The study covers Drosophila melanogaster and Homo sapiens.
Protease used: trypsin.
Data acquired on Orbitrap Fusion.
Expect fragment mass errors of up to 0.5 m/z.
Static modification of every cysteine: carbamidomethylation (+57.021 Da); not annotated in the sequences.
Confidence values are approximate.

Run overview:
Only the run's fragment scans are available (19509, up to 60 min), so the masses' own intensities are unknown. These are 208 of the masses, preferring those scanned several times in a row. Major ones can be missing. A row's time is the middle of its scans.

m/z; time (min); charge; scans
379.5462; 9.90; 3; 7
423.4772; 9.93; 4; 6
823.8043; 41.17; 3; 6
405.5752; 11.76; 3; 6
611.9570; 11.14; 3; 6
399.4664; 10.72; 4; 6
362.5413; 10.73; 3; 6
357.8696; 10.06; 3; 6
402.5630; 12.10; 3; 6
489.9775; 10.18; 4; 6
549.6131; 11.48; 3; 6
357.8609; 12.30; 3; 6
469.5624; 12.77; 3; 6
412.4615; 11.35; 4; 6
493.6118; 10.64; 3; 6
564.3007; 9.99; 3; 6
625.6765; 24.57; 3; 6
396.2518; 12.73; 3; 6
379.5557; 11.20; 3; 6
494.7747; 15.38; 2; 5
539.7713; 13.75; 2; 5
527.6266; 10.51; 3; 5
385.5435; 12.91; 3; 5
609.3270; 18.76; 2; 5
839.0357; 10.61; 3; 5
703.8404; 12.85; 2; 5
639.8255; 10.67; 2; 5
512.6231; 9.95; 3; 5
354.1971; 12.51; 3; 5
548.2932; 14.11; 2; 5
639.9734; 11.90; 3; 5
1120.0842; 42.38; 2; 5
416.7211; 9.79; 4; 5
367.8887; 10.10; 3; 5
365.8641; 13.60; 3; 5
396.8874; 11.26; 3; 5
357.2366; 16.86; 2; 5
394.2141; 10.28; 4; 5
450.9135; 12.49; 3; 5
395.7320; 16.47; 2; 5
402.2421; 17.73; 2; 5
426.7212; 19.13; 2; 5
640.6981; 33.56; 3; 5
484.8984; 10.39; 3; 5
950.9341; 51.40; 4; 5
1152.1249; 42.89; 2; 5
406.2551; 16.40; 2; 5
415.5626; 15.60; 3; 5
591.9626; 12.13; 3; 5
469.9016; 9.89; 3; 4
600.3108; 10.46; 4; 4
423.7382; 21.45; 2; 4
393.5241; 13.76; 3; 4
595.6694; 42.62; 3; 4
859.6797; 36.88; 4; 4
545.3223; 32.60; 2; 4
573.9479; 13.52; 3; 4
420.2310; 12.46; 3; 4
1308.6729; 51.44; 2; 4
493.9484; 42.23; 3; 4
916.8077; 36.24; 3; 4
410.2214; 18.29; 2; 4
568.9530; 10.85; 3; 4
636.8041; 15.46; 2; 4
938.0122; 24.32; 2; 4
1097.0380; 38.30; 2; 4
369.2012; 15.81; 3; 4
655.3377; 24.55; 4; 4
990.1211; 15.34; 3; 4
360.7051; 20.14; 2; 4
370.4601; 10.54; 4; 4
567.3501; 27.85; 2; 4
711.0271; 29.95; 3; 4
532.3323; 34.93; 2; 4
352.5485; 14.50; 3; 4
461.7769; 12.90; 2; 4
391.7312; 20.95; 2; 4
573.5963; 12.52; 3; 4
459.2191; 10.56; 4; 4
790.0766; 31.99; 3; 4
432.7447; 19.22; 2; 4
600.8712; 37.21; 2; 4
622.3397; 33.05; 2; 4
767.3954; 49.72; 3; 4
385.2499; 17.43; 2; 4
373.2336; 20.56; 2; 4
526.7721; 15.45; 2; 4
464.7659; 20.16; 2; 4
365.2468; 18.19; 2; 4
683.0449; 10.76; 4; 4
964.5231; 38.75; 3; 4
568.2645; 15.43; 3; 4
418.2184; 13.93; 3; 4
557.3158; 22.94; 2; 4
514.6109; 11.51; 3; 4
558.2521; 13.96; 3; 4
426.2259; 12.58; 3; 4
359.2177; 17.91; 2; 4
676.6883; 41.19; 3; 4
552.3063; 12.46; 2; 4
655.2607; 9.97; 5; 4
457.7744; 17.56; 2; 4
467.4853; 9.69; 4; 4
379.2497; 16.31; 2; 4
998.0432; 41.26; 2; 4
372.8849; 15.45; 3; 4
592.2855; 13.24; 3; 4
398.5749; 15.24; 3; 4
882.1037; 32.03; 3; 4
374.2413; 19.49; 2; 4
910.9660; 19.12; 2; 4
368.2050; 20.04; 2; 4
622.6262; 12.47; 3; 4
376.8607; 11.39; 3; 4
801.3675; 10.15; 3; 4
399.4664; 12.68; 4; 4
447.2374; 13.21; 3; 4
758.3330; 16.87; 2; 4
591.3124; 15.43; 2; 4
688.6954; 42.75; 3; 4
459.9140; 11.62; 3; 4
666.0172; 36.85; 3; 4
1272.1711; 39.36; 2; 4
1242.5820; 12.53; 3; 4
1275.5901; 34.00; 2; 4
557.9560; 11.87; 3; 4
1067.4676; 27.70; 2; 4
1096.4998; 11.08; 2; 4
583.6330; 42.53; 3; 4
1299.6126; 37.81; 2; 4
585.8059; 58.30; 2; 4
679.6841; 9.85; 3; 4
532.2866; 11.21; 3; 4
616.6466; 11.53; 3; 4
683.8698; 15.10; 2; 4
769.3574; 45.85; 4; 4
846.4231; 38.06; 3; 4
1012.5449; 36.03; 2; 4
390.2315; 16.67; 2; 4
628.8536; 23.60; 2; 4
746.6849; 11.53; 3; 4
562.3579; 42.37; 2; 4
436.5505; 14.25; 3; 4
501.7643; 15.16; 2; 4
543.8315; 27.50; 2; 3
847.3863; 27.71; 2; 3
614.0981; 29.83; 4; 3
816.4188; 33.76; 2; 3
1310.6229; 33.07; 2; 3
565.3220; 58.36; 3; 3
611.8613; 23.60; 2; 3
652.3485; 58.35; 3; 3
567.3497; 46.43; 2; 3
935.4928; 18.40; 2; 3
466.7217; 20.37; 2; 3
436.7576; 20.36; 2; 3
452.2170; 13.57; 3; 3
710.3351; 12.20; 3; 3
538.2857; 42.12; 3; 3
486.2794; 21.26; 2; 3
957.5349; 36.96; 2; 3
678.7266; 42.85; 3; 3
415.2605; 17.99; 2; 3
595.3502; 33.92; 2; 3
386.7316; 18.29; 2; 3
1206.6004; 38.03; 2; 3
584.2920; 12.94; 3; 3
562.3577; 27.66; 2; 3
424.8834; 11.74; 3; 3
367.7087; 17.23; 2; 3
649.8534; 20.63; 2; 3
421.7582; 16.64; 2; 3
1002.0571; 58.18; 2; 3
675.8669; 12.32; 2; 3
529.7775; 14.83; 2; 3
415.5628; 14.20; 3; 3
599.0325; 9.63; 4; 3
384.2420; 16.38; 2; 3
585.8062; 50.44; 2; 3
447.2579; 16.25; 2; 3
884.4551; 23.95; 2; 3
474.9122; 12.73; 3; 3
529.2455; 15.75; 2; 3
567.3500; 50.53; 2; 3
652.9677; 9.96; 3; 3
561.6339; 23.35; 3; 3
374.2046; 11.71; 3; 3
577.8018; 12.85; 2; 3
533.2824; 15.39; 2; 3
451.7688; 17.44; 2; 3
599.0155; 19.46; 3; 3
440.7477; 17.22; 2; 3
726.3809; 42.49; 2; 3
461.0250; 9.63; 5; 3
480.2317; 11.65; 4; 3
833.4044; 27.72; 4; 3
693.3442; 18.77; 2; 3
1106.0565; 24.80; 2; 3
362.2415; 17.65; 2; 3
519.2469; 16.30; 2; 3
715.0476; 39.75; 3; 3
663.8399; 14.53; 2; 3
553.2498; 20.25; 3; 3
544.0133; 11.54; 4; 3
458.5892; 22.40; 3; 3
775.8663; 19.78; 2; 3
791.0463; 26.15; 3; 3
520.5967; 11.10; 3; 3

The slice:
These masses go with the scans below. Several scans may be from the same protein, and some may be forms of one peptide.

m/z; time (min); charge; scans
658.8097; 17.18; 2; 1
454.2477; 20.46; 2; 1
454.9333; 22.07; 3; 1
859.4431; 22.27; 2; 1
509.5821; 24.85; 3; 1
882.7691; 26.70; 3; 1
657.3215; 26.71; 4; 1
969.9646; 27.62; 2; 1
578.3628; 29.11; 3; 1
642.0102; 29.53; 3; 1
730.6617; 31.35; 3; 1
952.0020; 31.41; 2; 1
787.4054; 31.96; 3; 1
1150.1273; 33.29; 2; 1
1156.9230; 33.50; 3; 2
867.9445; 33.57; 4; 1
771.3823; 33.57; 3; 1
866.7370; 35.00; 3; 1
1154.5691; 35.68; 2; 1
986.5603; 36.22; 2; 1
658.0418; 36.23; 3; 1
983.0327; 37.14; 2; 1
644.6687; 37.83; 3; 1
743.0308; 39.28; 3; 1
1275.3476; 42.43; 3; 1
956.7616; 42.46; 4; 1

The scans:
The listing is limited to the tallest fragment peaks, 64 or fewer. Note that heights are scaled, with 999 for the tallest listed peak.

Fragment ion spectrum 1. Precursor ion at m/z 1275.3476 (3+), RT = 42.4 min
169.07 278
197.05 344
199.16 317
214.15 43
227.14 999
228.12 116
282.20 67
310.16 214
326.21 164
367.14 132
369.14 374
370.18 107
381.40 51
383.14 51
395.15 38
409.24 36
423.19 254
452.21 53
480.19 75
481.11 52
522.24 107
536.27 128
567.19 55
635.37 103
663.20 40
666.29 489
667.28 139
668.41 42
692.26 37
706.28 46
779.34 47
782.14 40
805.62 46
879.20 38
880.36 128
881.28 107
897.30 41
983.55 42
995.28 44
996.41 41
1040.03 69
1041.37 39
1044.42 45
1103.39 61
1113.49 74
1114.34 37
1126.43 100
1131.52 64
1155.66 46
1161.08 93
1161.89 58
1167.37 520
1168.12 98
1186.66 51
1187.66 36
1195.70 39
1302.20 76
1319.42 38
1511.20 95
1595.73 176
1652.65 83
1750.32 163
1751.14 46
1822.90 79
Putative peptide: LLVPVLGLSNTDLTQGDRSPVDLFFMDTLPVTPPR
Est. probability: 90%
Source protein: DNA-directed RNA polymerase I subunit RPA1 (RpI1, P91875, Drosophila melanogaster)
Peak assignments:
a2 199.16
b2 227.14
b3 326.21
y3 369.14
y3 13C 370.18
b4 423.19
y4-H2O 452.21
b5 522.24
b6 635.37
y6 666.29
y6 13C 667.28
b7 692.26
y7 779.34
b8 805.62
y8 880.36
y18^2 1044.42
y10 1126.43
y32^3 1167.37
y29^2 1595.73
y32^2 1750.32

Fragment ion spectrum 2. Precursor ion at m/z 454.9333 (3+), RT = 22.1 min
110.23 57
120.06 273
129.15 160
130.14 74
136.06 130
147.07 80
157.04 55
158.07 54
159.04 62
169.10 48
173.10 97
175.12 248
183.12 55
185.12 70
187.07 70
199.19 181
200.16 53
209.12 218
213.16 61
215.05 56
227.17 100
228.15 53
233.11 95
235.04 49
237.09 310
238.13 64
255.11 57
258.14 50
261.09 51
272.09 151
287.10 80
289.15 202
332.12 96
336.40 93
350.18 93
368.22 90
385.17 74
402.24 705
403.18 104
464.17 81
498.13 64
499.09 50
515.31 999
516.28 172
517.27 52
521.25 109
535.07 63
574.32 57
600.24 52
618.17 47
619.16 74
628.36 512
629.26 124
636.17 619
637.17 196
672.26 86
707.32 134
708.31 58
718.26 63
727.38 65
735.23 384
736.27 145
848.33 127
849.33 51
Putative peptide: HVLNGDVLLLNR
Est. probability: 99%
Source protein: DNA-directed RNA polymerase I subunit RPA1 (RpI1, P91875, Drosophila melanogaster)
Peak assignments:
y1-H2O 157.04
y1 175.12
a2 209.12
b4^2 233.11
b2 237.09
y4^2 258.14
b5^2 261.09
y2-NH3 272.09
y2 289.15
b3-H2O 332.12
b3 350.18
b7^2 368.22
y3-NH3 385.17
y3 402.24
y3 13C 403.18
b4 464.17
y4 515.31
y4 13C 516.28
b5 521.25
y5 628.36
y5 13C 629.26
b6 636.17
b6 13C 637.17
y6 727.38
b7 735.23
b7 13C 736.27
b8 848.33
b8 13C 849.33

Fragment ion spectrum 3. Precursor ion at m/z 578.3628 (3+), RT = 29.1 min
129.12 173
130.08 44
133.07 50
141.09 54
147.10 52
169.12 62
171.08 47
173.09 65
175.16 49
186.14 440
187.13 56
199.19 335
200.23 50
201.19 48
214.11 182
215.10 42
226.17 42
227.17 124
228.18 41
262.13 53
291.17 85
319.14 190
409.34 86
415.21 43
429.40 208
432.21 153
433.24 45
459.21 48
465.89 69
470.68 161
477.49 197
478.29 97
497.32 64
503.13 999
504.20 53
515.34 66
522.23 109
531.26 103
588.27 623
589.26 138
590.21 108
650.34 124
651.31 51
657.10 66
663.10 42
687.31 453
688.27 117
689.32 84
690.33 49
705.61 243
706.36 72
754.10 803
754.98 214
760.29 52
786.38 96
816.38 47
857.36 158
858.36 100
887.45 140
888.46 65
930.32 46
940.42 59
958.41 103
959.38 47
Putative peptide: LLPPTILKPAVLWSGK
Est. probability: 99%
Source protein: DNA-directed RNA polymerase I subunit RPA1 (RpI1, P91875, Drosophila melanogaster)
Peak assignments:
y1-H2O 129.12
y1 147.10
y2-H2O 186.14
a2 199.19
b2 227.17
y3 291.17
y8^2 429.40
y4-H2O 459.21
y13^3 470.68
y14^3 503.13
b5 522.23
y5 590.21
y6 689.32
y6 13C 690.33
y13^2 705.61
y14^2 754.10
y7 760.29
y8 857.36
y8 13C 858.36

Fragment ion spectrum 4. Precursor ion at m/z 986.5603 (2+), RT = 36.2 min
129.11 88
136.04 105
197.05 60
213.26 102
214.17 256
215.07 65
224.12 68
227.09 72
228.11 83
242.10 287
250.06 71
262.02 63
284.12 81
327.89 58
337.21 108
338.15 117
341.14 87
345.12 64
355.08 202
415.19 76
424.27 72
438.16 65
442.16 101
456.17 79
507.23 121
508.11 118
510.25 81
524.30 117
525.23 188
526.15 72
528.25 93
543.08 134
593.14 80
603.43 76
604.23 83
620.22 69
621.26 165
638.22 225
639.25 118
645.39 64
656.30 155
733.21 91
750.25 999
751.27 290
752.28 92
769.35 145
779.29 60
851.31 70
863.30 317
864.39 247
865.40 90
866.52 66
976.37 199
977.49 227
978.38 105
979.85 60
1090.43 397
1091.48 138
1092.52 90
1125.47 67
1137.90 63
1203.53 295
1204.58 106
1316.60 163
Putative peptide: QILSTIIINIIPEGYER
Est. probability: 99%
Source protein: DNA-directed RNA polymerase I subunit RPA1 (RpI1, P91875, Drosophila melanogaster)
Peak assignments:
immonium Y 136.04
a2 214.17
b2-H2O 224.12
b2 242.10
b3-H2O 337.21
b3-NH3 338.15
b3 355.08
b4-H2O 424.27
b4 442.16
y4 524.30
b5-H2O 525.23
b5 543.08
b6-H2O 638.22
b6 656.30
y6-NH3 733.21
y6 750.25
b7 769.35
y7 863.30
y8 976.37
precursor-H2O^2 977.49
y9 1090.43
y9 13C 1091.48
y10 1203.53
y10 13C 1204.58
y11 1316.60

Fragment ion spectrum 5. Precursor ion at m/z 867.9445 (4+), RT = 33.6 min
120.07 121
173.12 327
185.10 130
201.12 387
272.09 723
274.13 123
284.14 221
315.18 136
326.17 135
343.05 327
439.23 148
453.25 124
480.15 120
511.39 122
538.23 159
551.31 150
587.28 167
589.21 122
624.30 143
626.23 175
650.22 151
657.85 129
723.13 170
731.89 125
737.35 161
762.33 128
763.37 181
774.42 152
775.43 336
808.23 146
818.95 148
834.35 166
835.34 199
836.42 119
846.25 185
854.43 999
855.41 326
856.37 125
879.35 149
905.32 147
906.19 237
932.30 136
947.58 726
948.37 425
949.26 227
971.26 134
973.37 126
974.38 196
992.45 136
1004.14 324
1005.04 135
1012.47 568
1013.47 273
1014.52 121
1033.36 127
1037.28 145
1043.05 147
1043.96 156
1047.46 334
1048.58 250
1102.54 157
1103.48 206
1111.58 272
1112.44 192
Putative peptide: SLAAPGEPVGLIAAQSIGEPSTQMTLNTFHFAGR
Est. probability: 90%
Source protein: DNA-directed RNA polymerase I subunit RPA1 (RpI1, P91875, Drosophila melanogaster)
Peak assignments:
immonium F 120.07
a2 173.12
b2 201.12
b3 272.09
b4 343.05
y5 587.28
b7 626.23
y13^2 762.33
y7 835.34
y7 13C 836.42
y15^2 854.43
b10 879.35
y17^2 947.58
b21^2 973.37
b11 992.45
y18^2 1004.14
y30^3 1043.05
y19^2 1047.46
y20^2 1111.58

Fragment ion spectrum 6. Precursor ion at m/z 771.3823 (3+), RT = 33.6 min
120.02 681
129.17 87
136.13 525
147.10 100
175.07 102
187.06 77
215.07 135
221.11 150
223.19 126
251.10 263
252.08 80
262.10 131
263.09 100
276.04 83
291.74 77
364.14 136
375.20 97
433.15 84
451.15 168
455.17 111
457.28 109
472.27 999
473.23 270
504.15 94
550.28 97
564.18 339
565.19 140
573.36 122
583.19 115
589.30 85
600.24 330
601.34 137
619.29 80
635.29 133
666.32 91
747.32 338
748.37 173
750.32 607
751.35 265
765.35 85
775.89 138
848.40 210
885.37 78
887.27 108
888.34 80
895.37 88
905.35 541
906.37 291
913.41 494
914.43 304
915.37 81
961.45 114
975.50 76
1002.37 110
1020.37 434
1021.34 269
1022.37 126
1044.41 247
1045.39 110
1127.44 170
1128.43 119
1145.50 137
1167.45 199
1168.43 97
Putative peptide: HLSLIADYMTFDGTFQPLSR
Est. probability: 99%
Source protein: DNA-directed RNA polymerase I subunit RPA1 (RpI1, P91875, Drosophila melanogaster)
Peak assignments:
immonium F 120.02
immonium Y 136.13
y1 175.07
b2 251.10
y2 262.10
y5-H2O^2 291.74
y3 375.20
b4-H2O 433.15
b4 451.15
y4-NH3 455.17
b8^2 457.28
y4 472.27
y4 13C 473.23
b5 564.18
b5 13C 565.19
b10^2 573.36
y5-NH3 583.19
y5 600.24
y5 13C 601.34
b6 635.29
y6 747.32
y6 13C 748.37
b7 750.32
b7 13C 751.35
precursor-H2O^3 765.35
y7 848.40
a8 885.37
b8-H2O 895.37
y8 905.35
y8 13C 906.37
b8 913.41
b8 13C 914.43
y9-H2O 1002.37
y9 1020.37
y9 13C 1021.34
b9 1044.41
b9 13C 1045.39
b10-H2O 1127.44
b10-H2O 13C 1128.43
b10 1145.50
y10 1167.45
y10 13C 1168.43

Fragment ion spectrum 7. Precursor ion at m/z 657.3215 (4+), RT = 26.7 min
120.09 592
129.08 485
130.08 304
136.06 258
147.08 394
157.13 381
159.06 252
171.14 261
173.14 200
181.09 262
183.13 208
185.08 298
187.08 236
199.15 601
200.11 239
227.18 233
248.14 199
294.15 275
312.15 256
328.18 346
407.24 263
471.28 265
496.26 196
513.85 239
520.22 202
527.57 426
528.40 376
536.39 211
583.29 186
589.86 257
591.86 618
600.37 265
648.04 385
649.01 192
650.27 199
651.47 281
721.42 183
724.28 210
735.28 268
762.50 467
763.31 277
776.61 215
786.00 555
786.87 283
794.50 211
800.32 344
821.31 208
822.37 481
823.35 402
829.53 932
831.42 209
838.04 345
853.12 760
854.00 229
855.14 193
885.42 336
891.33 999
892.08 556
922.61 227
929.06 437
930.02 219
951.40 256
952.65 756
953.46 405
Putative peptide: KGMEHSSSPLQQMSFESSLQFLK
Est. probability: 99%
Source protein: DNA-directed RNA polymerase I subunit RPA1 (RpI1, P91875, Drosophila melanogaster)
Peak assignments:
immonium F 120.09
y1-H2O 129.08
y1 147.08
b3^2 159.06
y3 407.24
b9^2 471.28
b5 583.29
b11^2 591.86
b13^2 721.42
y6 735.28
y7 822.37
y15^2 892.08
y8 951.40

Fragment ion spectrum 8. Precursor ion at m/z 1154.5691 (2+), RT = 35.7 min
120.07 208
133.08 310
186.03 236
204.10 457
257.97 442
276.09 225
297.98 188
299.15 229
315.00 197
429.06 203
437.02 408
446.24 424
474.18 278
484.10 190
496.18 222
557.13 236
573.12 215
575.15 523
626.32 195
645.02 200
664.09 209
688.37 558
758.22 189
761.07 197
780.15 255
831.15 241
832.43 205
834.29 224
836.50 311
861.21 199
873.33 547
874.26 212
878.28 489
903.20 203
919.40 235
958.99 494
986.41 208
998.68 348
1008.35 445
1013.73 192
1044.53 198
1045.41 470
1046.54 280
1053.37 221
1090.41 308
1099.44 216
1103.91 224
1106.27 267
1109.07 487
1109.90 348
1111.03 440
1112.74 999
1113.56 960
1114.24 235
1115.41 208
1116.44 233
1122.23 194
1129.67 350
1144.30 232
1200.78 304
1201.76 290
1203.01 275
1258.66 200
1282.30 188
Putative peptide: GSMVNTMQISCLLGQIELEGK
Est. probability: 90%
Source protein: DNA-directed RNA polymerase I subunit RPA1 (RpI1, P91875, Drosophila melanogaster)
Peak assignments:
y2-H2O 186.03
y2 204.10
b3-H2O 257.97
b3 276.09
y4 446.24
b6-NH3 573.12
y5 575.15
y6 688.37
b8-NH3 832.43
y8 873.33
y8 13C 874.26
y9 986.41

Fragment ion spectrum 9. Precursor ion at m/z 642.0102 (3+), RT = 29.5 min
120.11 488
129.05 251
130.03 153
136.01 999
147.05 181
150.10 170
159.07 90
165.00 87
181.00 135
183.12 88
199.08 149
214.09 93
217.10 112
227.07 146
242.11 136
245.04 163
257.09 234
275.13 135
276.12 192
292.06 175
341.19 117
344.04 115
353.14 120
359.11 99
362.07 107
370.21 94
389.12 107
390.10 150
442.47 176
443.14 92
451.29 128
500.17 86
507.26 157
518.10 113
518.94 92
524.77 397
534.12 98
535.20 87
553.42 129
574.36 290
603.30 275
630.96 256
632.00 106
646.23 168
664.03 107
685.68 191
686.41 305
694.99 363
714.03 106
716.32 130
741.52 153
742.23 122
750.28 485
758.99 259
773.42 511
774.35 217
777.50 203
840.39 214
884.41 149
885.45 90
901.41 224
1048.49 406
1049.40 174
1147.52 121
Putative peptide: EDYQQLVFQGLSQLKK
Est. probability: 99%
Source protein: DNA-directed RNA polymerase I subunit RPA1 (RpI1, P91875, Drosophila melanogaster)
Peak assignments:
immonium F 120.11
y1-H2O 129.05
immonium Y 136.01
y1 147.05
a2 217.10
b2 245.04
y2-H2O 257.09
y2 275.13
y3-H2O 370.21
b3-H2O 390.10
y8^2 451.29
b4-H2O 518.10
y9^2 524.77
y10^2 574.36
y5 603.30
y11^2 630.96
y12^2 694.99
y6 716.32
y13^2 758.99
y7 773.42
y7 13C 774.35
y14^2 840.39
y8-NH3 884.41
y8-NH3 13C 885.45
y8 901.41
y9 1048.49
y9 13C 1049.40
y10 1147.52

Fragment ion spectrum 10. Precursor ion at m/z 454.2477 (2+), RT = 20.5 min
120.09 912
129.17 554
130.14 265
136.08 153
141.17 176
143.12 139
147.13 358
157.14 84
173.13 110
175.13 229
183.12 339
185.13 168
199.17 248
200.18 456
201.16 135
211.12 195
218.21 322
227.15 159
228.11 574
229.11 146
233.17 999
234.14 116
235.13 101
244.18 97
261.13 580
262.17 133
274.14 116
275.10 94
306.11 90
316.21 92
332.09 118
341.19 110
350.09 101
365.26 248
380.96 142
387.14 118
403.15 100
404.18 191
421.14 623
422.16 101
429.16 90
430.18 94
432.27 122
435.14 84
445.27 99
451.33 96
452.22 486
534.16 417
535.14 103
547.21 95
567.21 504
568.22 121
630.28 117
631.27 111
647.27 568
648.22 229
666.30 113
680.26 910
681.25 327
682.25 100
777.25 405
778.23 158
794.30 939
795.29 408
Putative peptide: INLDSFAK
Est. probability: 99%
Source protein: DNA-directed RNA polymerase I subunit RPA1 (RpI1, P91875, Drosophila melanogaster)
Peak assignments:
immonium F 120.09
y1-H2O 129.17
y1 147.13
a2 or y2-H2O 200.18
b2-NH3 211.12
y2 218.21
b2 228.11
b3 341.19
y3 365.26
precursor-H2O^2 445.27
y4 452.22
y5 567.21
y5 13C 568.22
y6 680.26
y6 13C 681.25
y7 794.30
y7 13C 795.29

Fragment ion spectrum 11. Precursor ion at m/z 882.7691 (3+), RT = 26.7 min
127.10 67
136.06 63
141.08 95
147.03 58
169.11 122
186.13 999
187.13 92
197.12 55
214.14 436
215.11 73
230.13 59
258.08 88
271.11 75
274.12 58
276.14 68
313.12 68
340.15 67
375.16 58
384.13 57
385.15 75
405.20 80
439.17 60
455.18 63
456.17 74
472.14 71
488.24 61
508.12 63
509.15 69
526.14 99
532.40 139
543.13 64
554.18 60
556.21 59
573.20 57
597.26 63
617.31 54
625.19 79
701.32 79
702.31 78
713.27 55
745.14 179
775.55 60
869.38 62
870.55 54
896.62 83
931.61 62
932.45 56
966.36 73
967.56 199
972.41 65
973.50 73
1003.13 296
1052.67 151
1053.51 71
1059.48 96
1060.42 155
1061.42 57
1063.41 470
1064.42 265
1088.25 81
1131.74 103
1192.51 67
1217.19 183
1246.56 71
Putative peptide: NVGNSAVAAALELEDEPPHDELVEK
Est. probability: 99%
Source protein: DNA-directed RNA polymerase I subunit RPA1 (RpI1, P91875, Drosophila melanogaster)
Peak assignments:
y1 147.03
a2 186.13
b2-NH3 197.12
b2 214.14
y2-H2O 258.08
b3 271.11
y2 276.14
y3 375.16
b4 385.15
b5-NH3 455.18
b5 472.14
y4 488.24
b6-NH3 526.14
y9^2 532.40
b6 543.13
y5 617.31
b7-NH3 625.19
b8 713.27
y13^2 775.55
y7 869.38
y15^2 896.62
y8 966.36
y17^2 967.56
y18^2 1003.13
y19^2 1052.67
y9 1063.41
y9 13C 1064.42
y20^2 1088.25
y21^2 1131.74
y10 1192.51
y23^2 1217.19

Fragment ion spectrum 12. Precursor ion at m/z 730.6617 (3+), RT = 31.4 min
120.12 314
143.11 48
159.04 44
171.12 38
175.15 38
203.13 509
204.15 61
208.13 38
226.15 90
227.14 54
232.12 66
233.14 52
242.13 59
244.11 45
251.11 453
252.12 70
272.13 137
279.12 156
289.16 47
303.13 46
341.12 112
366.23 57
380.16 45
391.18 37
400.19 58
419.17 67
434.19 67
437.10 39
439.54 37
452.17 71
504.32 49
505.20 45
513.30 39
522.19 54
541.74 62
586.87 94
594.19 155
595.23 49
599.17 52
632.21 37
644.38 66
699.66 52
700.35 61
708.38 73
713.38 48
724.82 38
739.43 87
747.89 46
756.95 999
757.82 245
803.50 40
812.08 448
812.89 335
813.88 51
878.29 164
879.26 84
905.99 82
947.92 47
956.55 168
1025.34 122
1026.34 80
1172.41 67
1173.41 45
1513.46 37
Putative peptide: FMTGIQPQDFFFHCMAGR
Est. probability: 99%
Source protein: DNA-directed RNA polymerase I subunit RPA1 (RpI1, P91875, Drosophila melanogaster)
Peak assignments:
immonium F 120.12
y1 175.15
y2 232.12
a2 251.11
b2 279.12
y3 303.13
y6^2 366.23
b3 380.16
b4-H2O 419.17
y4 434.19
b4 437.10
y8^2 513.30
a5 522.19
y9^2 586.87
y5 594.19
y5 13C 595.23
y10^2 644.38
y11^2 708.38
y12-H2O^2 747.89
y12^2 756.95
y13-H2O^2 812.08
y7 878.29
y7 13C 879.26
y15^2 905.99
y16^2 956.55
y8 1025.34
y8 13C 1026.34
y9 1172.41
y9 13C 1173.41

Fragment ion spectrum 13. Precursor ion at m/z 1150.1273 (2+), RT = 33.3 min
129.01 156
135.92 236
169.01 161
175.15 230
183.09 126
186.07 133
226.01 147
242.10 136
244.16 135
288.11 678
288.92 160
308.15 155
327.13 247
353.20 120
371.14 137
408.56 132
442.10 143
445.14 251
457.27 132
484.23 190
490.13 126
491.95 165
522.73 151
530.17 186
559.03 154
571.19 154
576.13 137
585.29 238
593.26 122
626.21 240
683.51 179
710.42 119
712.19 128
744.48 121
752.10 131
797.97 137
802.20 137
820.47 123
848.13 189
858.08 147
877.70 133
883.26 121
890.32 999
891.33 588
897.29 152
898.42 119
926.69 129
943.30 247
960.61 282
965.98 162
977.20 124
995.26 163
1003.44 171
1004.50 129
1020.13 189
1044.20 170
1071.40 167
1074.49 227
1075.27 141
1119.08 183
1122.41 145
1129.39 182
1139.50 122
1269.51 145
Putative peptide: VITGITFDALGHAIPGGLYDIR
Est. probability: 90%
Source protein: DNA-directed RNA polymerase I subunit RPA1 (RpI1, P91875, Drosophila melanogaster)
Peak assignments:
immonium Y 135.92
y1 175.15
y2 288.11
b4-H2O 353.20
b4 371.14
b5 484.23
b6 585.29
y16^2 858.08
y8 890.32
y8 13C 891.33
y9 1003.44
y9 13C 1004.50
y20^2 1044.20
y10 1074.49

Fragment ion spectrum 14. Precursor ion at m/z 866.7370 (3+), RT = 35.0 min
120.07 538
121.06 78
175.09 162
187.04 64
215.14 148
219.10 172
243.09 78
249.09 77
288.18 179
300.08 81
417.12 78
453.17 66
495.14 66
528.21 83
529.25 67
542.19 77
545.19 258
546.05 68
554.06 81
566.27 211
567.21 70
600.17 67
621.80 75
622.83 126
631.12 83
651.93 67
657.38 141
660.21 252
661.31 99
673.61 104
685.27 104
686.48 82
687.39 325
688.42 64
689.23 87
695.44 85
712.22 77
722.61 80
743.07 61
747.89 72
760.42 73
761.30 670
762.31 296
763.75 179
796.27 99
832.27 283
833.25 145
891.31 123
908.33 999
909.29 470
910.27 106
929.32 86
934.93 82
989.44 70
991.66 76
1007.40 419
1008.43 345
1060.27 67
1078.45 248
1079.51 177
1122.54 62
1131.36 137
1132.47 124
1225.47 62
Putative peptide: AMDVHMFPSDLEFAVFTDQEIR
Est. probability: 99%
Source protein: DNA-directed RNA polymerase I subunit RPA1 (RpI1, P91875, Drosophila melanogaster)
Peak assignments:
immonium F 120.07
y1 175.09
y2 288.18
b3-H2O 300.08
y4-NH3 528.21
y4 545.19
y4 13C 546.05
b5 554.06
b10^2 566.27
b11^2 622.83
y5 660.21
y5 13C 661.31
b6 685.27
b12^2 687.39
y6 761.30
y6 13C 762.31
b14^2 796.27
b7 832.27
b7 13C 833.25
y7-NH3 891.31
y7 908.33
y7 13C 909.29
b8 929.32
y8-H2O 989.44
y8 1007.40
y9 1078.45
y9 13C 1079.51
b10 1131.36
b10 13C 1132.47
y10 1225.47

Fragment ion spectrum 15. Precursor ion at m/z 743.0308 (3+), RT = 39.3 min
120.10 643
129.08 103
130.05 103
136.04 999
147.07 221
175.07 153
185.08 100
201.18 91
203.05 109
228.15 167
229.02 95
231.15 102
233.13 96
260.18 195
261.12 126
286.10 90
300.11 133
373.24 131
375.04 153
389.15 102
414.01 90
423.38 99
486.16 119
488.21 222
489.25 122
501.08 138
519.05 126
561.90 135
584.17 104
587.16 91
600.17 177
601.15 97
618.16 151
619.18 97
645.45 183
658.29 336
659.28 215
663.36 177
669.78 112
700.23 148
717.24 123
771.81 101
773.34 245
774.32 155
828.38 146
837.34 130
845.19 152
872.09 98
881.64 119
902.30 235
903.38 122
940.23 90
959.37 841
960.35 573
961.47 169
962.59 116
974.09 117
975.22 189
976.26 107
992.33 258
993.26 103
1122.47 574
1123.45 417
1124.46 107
Putative peptide: DSDNSVVQFLYGEDGLDILK
Est. probability: 99%
Source protein: DNA-directed RNA polymerase I subunit RPA1 (RpI1, P91875, Drosophila melanogaster)
Peak assignments:
immonium F 120.10
immonium Y 136.04
y1 147.07
a2 175.07
b2 203.05
y2 260.18
y3 373.24
b4-H2O 414.01
y4 488.21
b5-H2O 501.08
b5 519.05
y10^2 561.90
b6-H2O 600.17
b6 618.16
y6 658.29
b12^2 663.36
b7-NH3 700.23
b7 717.24
y7 773.34
y7 13C 774.32
b8 845.19
y8 902.30
y8 13C 903.38
y9 959.37
y9 13C 960.35
b9 992.33
b9 13C 993.26
y10 1122.47
y10 13C 1123.45

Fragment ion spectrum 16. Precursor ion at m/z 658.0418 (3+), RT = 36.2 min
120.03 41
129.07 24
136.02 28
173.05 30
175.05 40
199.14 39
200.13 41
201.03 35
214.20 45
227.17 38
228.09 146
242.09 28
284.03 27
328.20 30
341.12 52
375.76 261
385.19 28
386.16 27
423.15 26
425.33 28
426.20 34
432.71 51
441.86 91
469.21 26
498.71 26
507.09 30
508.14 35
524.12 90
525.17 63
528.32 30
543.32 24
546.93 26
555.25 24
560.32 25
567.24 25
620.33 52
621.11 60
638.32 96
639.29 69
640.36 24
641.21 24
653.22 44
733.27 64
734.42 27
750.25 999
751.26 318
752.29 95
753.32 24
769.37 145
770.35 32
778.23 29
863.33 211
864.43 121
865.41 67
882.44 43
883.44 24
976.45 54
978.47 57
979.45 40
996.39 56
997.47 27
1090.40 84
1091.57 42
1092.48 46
The same neutral mass as scan 4, in a different charge state and at about the same time. Recurring here: that scan's b2, b5, b7, y4, y6, y7, y8 and y9.
Putative peptide: QILSTIIINIIPEGYER
Est. probability: 99%
Source protein: DNA-directed RNA polymerase I subunit RPA1 (RpI1, P91875, Drosophila melanogaster)
Peak assignments:
immonium Y 136.02
y1 175.05
b2 242.09
y6^2 375.76
b8^2 441.86
b9^2 498.71
y4-NH3 507.09
y4 524.12
b5 543.32
b10^2 555.25
b6-H2O 638.32
y5 653.22
y6 750.25
y6 13C 751.26
b7 769.37
b7 13C 770.35
y7 863.33
y7 13C 864.43
b8 882.44
b8 13C 883.44
y8 976.45
b9-H2O 978.47
y9 1090.40

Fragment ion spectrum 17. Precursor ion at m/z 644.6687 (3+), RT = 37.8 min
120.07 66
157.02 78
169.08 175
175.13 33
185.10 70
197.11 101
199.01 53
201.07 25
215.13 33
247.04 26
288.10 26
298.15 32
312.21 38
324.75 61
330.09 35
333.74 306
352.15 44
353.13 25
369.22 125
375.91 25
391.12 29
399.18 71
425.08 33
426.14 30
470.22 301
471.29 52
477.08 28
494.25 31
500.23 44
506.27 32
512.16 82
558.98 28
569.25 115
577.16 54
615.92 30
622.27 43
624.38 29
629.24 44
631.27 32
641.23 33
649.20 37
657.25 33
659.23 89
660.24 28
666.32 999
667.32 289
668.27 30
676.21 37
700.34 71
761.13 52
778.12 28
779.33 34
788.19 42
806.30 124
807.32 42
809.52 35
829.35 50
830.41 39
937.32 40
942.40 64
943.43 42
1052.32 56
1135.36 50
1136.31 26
Against scan 1, the neutral mass is about 1892.04 Da lighter. The peaks in common include that scan's y3, y6 and y7.
Putative peptide: SPVDLFFMDTLPVTPPR
Est. probability: 99%
Source protein: DNA-directed RNA polymerase I subunit RPA1 (RpI1, P91875, Drosophila melanogaster)
Peak assignments:
immonium F 120.07
y1 175.13
y6^2 333.74
y3-NH3 352.15
y3 369.22
b4 399.18
y4 470.22
y4 13C 471.29
b5-H2O 494.25
b5 512.16
y5 569.25
b10^2 577.16
b6-H2O 641.23
b6 659.23
b6 13C 660.24
y6 666.32
y6 13C 667.32
y7 779.33
b7 806.30
b7 13C 807.32
b8 937.32
b9 1052.32

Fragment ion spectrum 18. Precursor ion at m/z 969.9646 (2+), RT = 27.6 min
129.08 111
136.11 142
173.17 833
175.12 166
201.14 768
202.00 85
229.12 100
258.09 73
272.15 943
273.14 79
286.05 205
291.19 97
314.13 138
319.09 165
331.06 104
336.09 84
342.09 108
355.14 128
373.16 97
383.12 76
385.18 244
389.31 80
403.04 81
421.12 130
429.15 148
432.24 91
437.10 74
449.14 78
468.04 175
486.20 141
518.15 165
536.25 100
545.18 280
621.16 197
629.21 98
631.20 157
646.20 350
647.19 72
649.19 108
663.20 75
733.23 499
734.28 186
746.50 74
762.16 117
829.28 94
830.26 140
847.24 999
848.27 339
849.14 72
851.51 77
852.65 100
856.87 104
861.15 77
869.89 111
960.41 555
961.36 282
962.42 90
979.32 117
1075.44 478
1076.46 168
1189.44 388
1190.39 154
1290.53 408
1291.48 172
Putative peptide: SLLDGYTNDINSTCLPR
Est. probability: 99%
Source protein: DNA-directed RNA polymerase I subunit RPA1 (RpI1, P91875, Drosophila melanogaster)
Peak assignments:
immonium Y 136.11
a2 173.17
y1 175.12
b2 201.14
y2 272.15
a3 286.05
b3 314.13
y3 385.18
b4 429.15
b5 486.20
y4 545.18
a6 621.16
y5-NH3 629.21
b6-H2O 631.20
y5 646.20
y5 13C 647.19
b6 649.19
y6 733.23
y6 13C 734.28
y7-H2O 829.28
y7-NH3 830.26
y7 847.24
y7 13C 848.27
y15^2 869.89
y8 960.41
b9 979.32
y9 1075.44
y9 13C 1076.46
y10 1189.44
y10 13C 1190.39
y11 1290.53
y11 13C 1291.48

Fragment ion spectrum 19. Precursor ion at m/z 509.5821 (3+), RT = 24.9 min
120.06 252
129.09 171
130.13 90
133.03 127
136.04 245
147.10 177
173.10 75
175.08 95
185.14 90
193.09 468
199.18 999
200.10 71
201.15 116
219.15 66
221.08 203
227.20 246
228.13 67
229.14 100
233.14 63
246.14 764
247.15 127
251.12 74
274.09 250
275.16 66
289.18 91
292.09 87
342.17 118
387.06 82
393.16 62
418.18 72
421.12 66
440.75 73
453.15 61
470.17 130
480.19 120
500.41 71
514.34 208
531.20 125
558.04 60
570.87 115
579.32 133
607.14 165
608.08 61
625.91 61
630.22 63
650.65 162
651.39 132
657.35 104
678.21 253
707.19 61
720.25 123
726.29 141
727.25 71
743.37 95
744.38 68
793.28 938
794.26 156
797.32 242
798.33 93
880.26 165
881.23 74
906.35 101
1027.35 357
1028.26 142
Putative peptide: LLCIFCLHCYK
Est. probability: 99%
Source protein: DNA-directed RNA polymerase I subunit RPA1 (RpI1, P91875, Drosophila melanogaster)
Peak assignments:
immonium F 120.06
y1-H2O 129.09
immonium Y 136.04
y1 147.10
a2 199.18
b2 227.20
y2-H2O 292.09
b3 387.06
y6^2 440.75
y3-NH3 453.15
y3 470.17
b4 500.41
y7^2 514.34
y8^2 570.87
y4 607.14
y4 13C 608.08
y9^2 650.65
y10^2 707.19
y5 720.25
y6 880.26
y6 13C 881.23
y7 1027.35
y7 13C 1028.26

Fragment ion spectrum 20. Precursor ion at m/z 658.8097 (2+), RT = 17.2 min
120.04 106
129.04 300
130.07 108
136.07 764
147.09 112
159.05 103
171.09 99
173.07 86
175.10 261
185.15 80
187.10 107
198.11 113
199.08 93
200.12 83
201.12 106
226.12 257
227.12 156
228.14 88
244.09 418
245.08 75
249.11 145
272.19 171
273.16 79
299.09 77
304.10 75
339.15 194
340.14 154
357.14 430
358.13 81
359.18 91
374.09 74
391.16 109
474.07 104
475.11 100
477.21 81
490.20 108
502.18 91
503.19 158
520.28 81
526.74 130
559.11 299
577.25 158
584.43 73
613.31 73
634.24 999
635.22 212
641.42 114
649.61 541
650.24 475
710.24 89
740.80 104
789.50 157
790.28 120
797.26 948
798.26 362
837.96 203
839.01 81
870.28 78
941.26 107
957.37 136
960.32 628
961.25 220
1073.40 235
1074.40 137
Putative peptide: QDLYYGSVSER
Est. probability: 99%
Source protein: DNA-directed RNA polymerase I subunit RPA1 (RpI1, P91875, Drosophila melanogaster)
Peak assignments:
immonium Y 136.07
y1 175.10
b2-H2O 226.12
b2 244.09
y2 304.10
b3-H2O 339.15
b3 357.14
b3 13C 358.13
y3-NH3 374.09
y3 391.16
y4 490.20
b4-H2O 502.18
b4-NH3 503.19
b4 520.28
y5 577.25
y6 634.24
y6 13C 635.22
precursor-H2O^2 649.61
y7 797.26
y7 13C 798.26
y8 960.32
y8 13C 961.25
y9 1073.40
y9 13C 1074.40

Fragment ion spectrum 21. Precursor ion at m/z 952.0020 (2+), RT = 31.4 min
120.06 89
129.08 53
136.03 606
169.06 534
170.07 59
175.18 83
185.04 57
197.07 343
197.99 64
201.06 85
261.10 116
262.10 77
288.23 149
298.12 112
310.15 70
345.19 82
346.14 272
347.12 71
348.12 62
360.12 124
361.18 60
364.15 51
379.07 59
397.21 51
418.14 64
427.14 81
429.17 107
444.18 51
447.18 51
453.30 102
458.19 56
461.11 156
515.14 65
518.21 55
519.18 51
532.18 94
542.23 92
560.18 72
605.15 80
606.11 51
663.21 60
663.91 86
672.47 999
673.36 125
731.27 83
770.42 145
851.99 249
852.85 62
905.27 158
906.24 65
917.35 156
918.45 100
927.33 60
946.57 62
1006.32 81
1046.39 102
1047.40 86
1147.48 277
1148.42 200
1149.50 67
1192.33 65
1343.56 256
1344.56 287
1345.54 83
Putative peptide: LSYPVPVTEWNVTELR
Est. probability: 99%
Source protein: DNA-directed RNA polymerase I subunit RPA1 (RpI1, P91875, Drosophila melanogaster)
Peak assignments:
immonium Y 136.03
y1 175.18
b2 201.06
y2 288.23
b3-H2O 346.14
b3 364.15
b4 461.11
y4 518.21
a5 532.18
b5-H2O 542.23
b5 560.18
y11-H2O^2 663.21
y11^2 672.47
y6 731.27
y13^2 770.42
y14^2 851.99
y7 917.35
y7 13C 918.45
y8 1046.39
y8 13C 1047.40
y9 1147.48
y9 13C 1148.42
y11 1343.56

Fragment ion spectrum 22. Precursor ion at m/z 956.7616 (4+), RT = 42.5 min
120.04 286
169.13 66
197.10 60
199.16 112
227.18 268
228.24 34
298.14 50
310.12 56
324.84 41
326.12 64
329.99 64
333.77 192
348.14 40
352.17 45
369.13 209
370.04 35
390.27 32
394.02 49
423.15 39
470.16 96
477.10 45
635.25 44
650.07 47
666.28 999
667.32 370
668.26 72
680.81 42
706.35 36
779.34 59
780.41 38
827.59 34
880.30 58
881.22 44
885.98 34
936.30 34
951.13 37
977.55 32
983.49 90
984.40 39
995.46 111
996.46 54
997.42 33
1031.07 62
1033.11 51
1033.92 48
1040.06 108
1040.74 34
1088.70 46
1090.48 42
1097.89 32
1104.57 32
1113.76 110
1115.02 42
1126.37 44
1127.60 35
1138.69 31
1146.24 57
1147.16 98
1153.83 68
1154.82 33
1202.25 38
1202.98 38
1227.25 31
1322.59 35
Same neutral mass as scan 1, at another charge and at about the same time. Recurring here: that scan's b2, b3, b4, b6, y3, y6 and y7.
Putative peptide: LLVPVLGLSNTDLTQGDRSPVDLFFMDTLPVTPPR
Est. probability: 90%
Source protein: DNA-directed RNA polymerase I subunit RPA1 (RpI1, P91875, Drosophila melanogaster)
Peak assignments:
immonium F 120.04
a2 199.16
b2 227.18
a3 298.14
b3 326.12
y6^2 333.77
y3-NH3 352.17
y3 369.13
y3 13C 370.04
y7^2 390.27
b4 423.15
y4 470.16
b6 635.25
y6 666.28
y6 13C 667.32
y7 779.34
y7 13C 780.41
y9 995.46
y9 13C 996.46
b21^2 1088.70
b22^2 1146.24

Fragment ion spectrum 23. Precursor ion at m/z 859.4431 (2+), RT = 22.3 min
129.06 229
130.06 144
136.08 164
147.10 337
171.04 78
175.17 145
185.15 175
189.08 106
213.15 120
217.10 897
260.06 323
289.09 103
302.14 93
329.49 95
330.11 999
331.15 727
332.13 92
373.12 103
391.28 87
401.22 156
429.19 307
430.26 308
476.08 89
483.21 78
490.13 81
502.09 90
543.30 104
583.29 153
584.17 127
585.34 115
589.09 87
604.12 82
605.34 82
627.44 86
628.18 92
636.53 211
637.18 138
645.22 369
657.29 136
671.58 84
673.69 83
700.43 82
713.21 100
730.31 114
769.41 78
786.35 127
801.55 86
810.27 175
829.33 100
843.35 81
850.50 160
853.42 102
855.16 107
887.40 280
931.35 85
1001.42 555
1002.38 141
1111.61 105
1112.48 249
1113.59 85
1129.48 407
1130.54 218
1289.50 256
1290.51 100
Putative peptide: SEIVCQNTENLVAIK
Est. probability: 99%
Source protein: DNA-directed RNA polymerase I subunit RPA1 (RpI1, P91875, Drosophila melanogaster)
Peak assignments:
y1-H2O 129.06
y1 147.10
a2 189.08
b2 217.10
y2 260.06
a3 302.14
b3 330.11
a4 401.22
b4 429.19
y4 430.26
y5 543.30
b5 589.09
y11^2 645.22
y6 657.29
y7-NH3 769.41
y7 786.35
precursor-H2O^2 850.50
y8 887.40
y9 1001.42
y9 13C 1002.38
y10-H2O 1111.61
y10-NH3 1112.48
y10-NH3 13C 1113.59
y10 1129.48
y10 13C 1130.54
y11 1289.50
y11 13C 1290.51

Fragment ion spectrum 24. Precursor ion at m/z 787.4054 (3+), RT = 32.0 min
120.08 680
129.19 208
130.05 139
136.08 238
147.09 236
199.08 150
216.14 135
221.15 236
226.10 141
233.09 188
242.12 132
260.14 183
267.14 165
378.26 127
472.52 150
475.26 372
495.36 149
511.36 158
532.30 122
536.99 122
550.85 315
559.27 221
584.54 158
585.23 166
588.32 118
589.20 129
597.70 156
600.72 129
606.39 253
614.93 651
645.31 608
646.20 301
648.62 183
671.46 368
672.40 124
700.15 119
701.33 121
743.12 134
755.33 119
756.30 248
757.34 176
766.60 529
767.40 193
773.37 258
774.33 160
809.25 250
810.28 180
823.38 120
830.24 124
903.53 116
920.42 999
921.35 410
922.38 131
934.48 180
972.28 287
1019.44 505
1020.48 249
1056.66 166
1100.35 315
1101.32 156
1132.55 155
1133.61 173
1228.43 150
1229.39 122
Putative peptide: FFNREDYQQLVFQGLSQLK
Est. probability: 99%
Source protein: DNA-directed RNA polymerase I subunit RPA1 (RpI1, P91875, Drosophila melanogaster)
Peak assignments:
immonium F 120.08
immonium Y 136.08
y1 147.09
y2-H2O 242.12
y2 260.14
a2 267.14
y4 475.26
b8^2 550.85
y5 588.32
b9^2 614.93
y6 645.31
y6 13C 646.20
b10^2 671.46
y7-H2O 755.33
y7-NH3 756.30
y7 773.37
y7 13C 774.33
b6 809.25
y8 920.42
y8 13C 921.35
b15-H2O^2 934.48
b7 972.28
y9 1019.44
y9 13C 1020.48
b8 1100.35
b8 13C 1101.32
y10 1132.55
b9 1228.43
b9 13C 1229.39

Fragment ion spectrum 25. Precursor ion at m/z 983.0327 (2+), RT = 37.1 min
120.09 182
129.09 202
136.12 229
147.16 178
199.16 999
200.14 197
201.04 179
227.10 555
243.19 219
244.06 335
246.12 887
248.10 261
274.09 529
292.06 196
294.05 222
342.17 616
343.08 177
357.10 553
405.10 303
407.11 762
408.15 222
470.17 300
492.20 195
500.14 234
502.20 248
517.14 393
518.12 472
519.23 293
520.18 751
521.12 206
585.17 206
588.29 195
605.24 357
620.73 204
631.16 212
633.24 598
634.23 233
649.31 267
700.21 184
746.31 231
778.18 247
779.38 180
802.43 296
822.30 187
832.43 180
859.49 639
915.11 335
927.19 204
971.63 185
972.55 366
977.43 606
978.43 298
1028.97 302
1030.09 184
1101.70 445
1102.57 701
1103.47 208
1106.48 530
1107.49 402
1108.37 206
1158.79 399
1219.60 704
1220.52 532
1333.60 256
Putative peptide: LIDAGYIIEAQELELFK
Est. probability: 99%
Source protein: DNA-directed RNA polymerase I subunit RPA1 (RpI1, P91875, Drosophila melanogaster)
Peak assignments:
immonium F 120.09
y1-H2O 129.09
immonium Y 136.12
y1 147.16
a2 199.16
b2 227.10
y2 294.05
b3 342.17
y3 407.11
y3 13C 408.15
b5 470.17
a6 605.24
b6 633.24
b6 13C 634.23
y5 649.31
b7 746.31
b8 859.49
y8 977.43
y8 13C 978.43
y9 1106.48
y9 13C 1107.49
y10 1219.60
y10 13C 1220.52

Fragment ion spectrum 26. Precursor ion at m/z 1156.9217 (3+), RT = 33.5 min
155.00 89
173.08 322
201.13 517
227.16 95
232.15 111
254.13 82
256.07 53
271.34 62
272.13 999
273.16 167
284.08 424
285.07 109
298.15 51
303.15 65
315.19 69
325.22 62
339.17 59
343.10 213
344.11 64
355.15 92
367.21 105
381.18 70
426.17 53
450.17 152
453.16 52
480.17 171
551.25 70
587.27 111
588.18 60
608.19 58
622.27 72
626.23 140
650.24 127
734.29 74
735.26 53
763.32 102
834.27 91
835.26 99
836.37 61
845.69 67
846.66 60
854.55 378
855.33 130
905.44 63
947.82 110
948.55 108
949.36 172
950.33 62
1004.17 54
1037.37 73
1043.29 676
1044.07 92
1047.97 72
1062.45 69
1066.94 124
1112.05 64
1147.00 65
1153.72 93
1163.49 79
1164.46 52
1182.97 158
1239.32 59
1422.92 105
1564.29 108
Same neutral mass as scan 5, in a different charge state and at about the same time. Shared peaks include scan 5's b4, b7, y5, y7, y15^2, y17^2, y18^2 and y30^3.
Putative peptide: SLAAPGEPVGLIAAQSIGEPSTQMTLNTFHFAGR
Est. probability: 99%
Source protein: DNA-directed RNA polymerase I subunit RPA1 (RpI1, P91875, Drosophila melanogaster)
Peak assignments:
a2 173.08
b2 201.13
y2 232.15
b3-H2O 254.13
b3 272.13
y3 303.15
a4 315.19
b4-H2O 325.22
b4 343.10
y4 450.17
b6-NH3 480.17
y5 587.27
b7-H2O 608.19
b7 626.23
y6 734.29
y7 835.26
y7 13C 836.37
y15^2 854.55
y17^2 947.82
y27^3 948.55
y8 949.36
y8 13C 950.33
y18^2 1004.17
y30^3 1043.29
y19^2 1047.97
y9 1062.45
y31^3 1066.94
y21^2 1147.00
b24^2 1153.72
y10 1163.49
y10 13C 1164.46
y22^2 1182.97
y23^2 1239.32

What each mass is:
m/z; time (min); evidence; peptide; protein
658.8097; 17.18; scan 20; QDLYYGSVSER; RpI1
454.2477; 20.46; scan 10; INLDSFAK; RpI1
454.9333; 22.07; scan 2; HVLNGDVLLLNR; RpI1
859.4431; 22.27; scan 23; SEIVCQNTENLVAIK; RpI1
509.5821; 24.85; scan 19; LLCIFCLHCYK; RpI1
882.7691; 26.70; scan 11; NVGNSAVAAALELEDEPPHDELVEK; RpI1
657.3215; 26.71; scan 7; KGMEHSSSPLQQMSFESSLQFLK; RpI1
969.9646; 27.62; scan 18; SLLDGYTNDINSTCLPR; RpI1
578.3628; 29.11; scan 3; LLPPTILKPAVLWSGK; RpI1
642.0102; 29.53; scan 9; EDYQQLVFQGLSQLKK; RpI1
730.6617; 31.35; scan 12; FMTGIQPQDFFFHCMAGR; RpI1
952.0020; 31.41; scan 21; LSYPVPVTEWNVTELR; RpI1
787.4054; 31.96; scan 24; FFNREDYQQLVFQGLSQLK; RpI1
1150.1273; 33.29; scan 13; VITGITFDALGHAIPGGLYDIR; RpI1
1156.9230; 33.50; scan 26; SLAAPGEPVGLIAAQSIGEPSTQMTLNTFHFAGR; RpI1
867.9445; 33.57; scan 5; SLAAPGEPVGLIAAQSIGEPSTQMTLNTFHFAGR; RpI1
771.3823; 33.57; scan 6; HLSLIADYMTFDGTFQPLSR; RpI1
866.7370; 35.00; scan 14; AMDVHMFPSDLEFAVFTDQEIR; RpI1
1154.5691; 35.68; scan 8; GSMVNTMQISCLLGQIELEGK; RpI1
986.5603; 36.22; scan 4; QILSTIIINIIPEGYER; RpI1
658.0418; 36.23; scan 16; QILSTIIINIIPEGYER; RpI1
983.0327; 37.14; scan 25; LIDAGYIIEAQELELFK; RpI1
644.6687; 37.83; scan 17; SPVDLFFMDTLPVTPPR; RpI1
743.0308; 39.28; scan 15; DSDNSVVQFLYGEDGLDILK; RpI1
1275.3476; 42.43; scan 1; LLVPVLGLSNTDLTQGDRSPVDLFFMDTLPVTPPR; RpI1
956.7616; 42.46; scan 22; LLVPVLGLSNTDLTQGDRSPVDLFFMDTLPVTPPR; RpI1

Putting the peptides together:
- Scans 1, 2, 3, 4, 5, 6, 7, 8, 9, 10, 11, 12, 13, 14, 15, 16, 17, 18, 19, 20, 21, 22, 23, 24, 25 and 26: 23 peptides of DNA-directed RNA polymerase I subunit RPA1 (RpI1, P91875, Drosophila melanogaster). These scans cover residues 6-27, 34-55, 100-110, 127-158, 272-306, 448-463, 518-529, 624-643, 647-687, 800-824, 845-861, 882-902, 933-950, 987-1006, 1130-1140, 1170-1203 and 1562-1604 of its 1642 residues.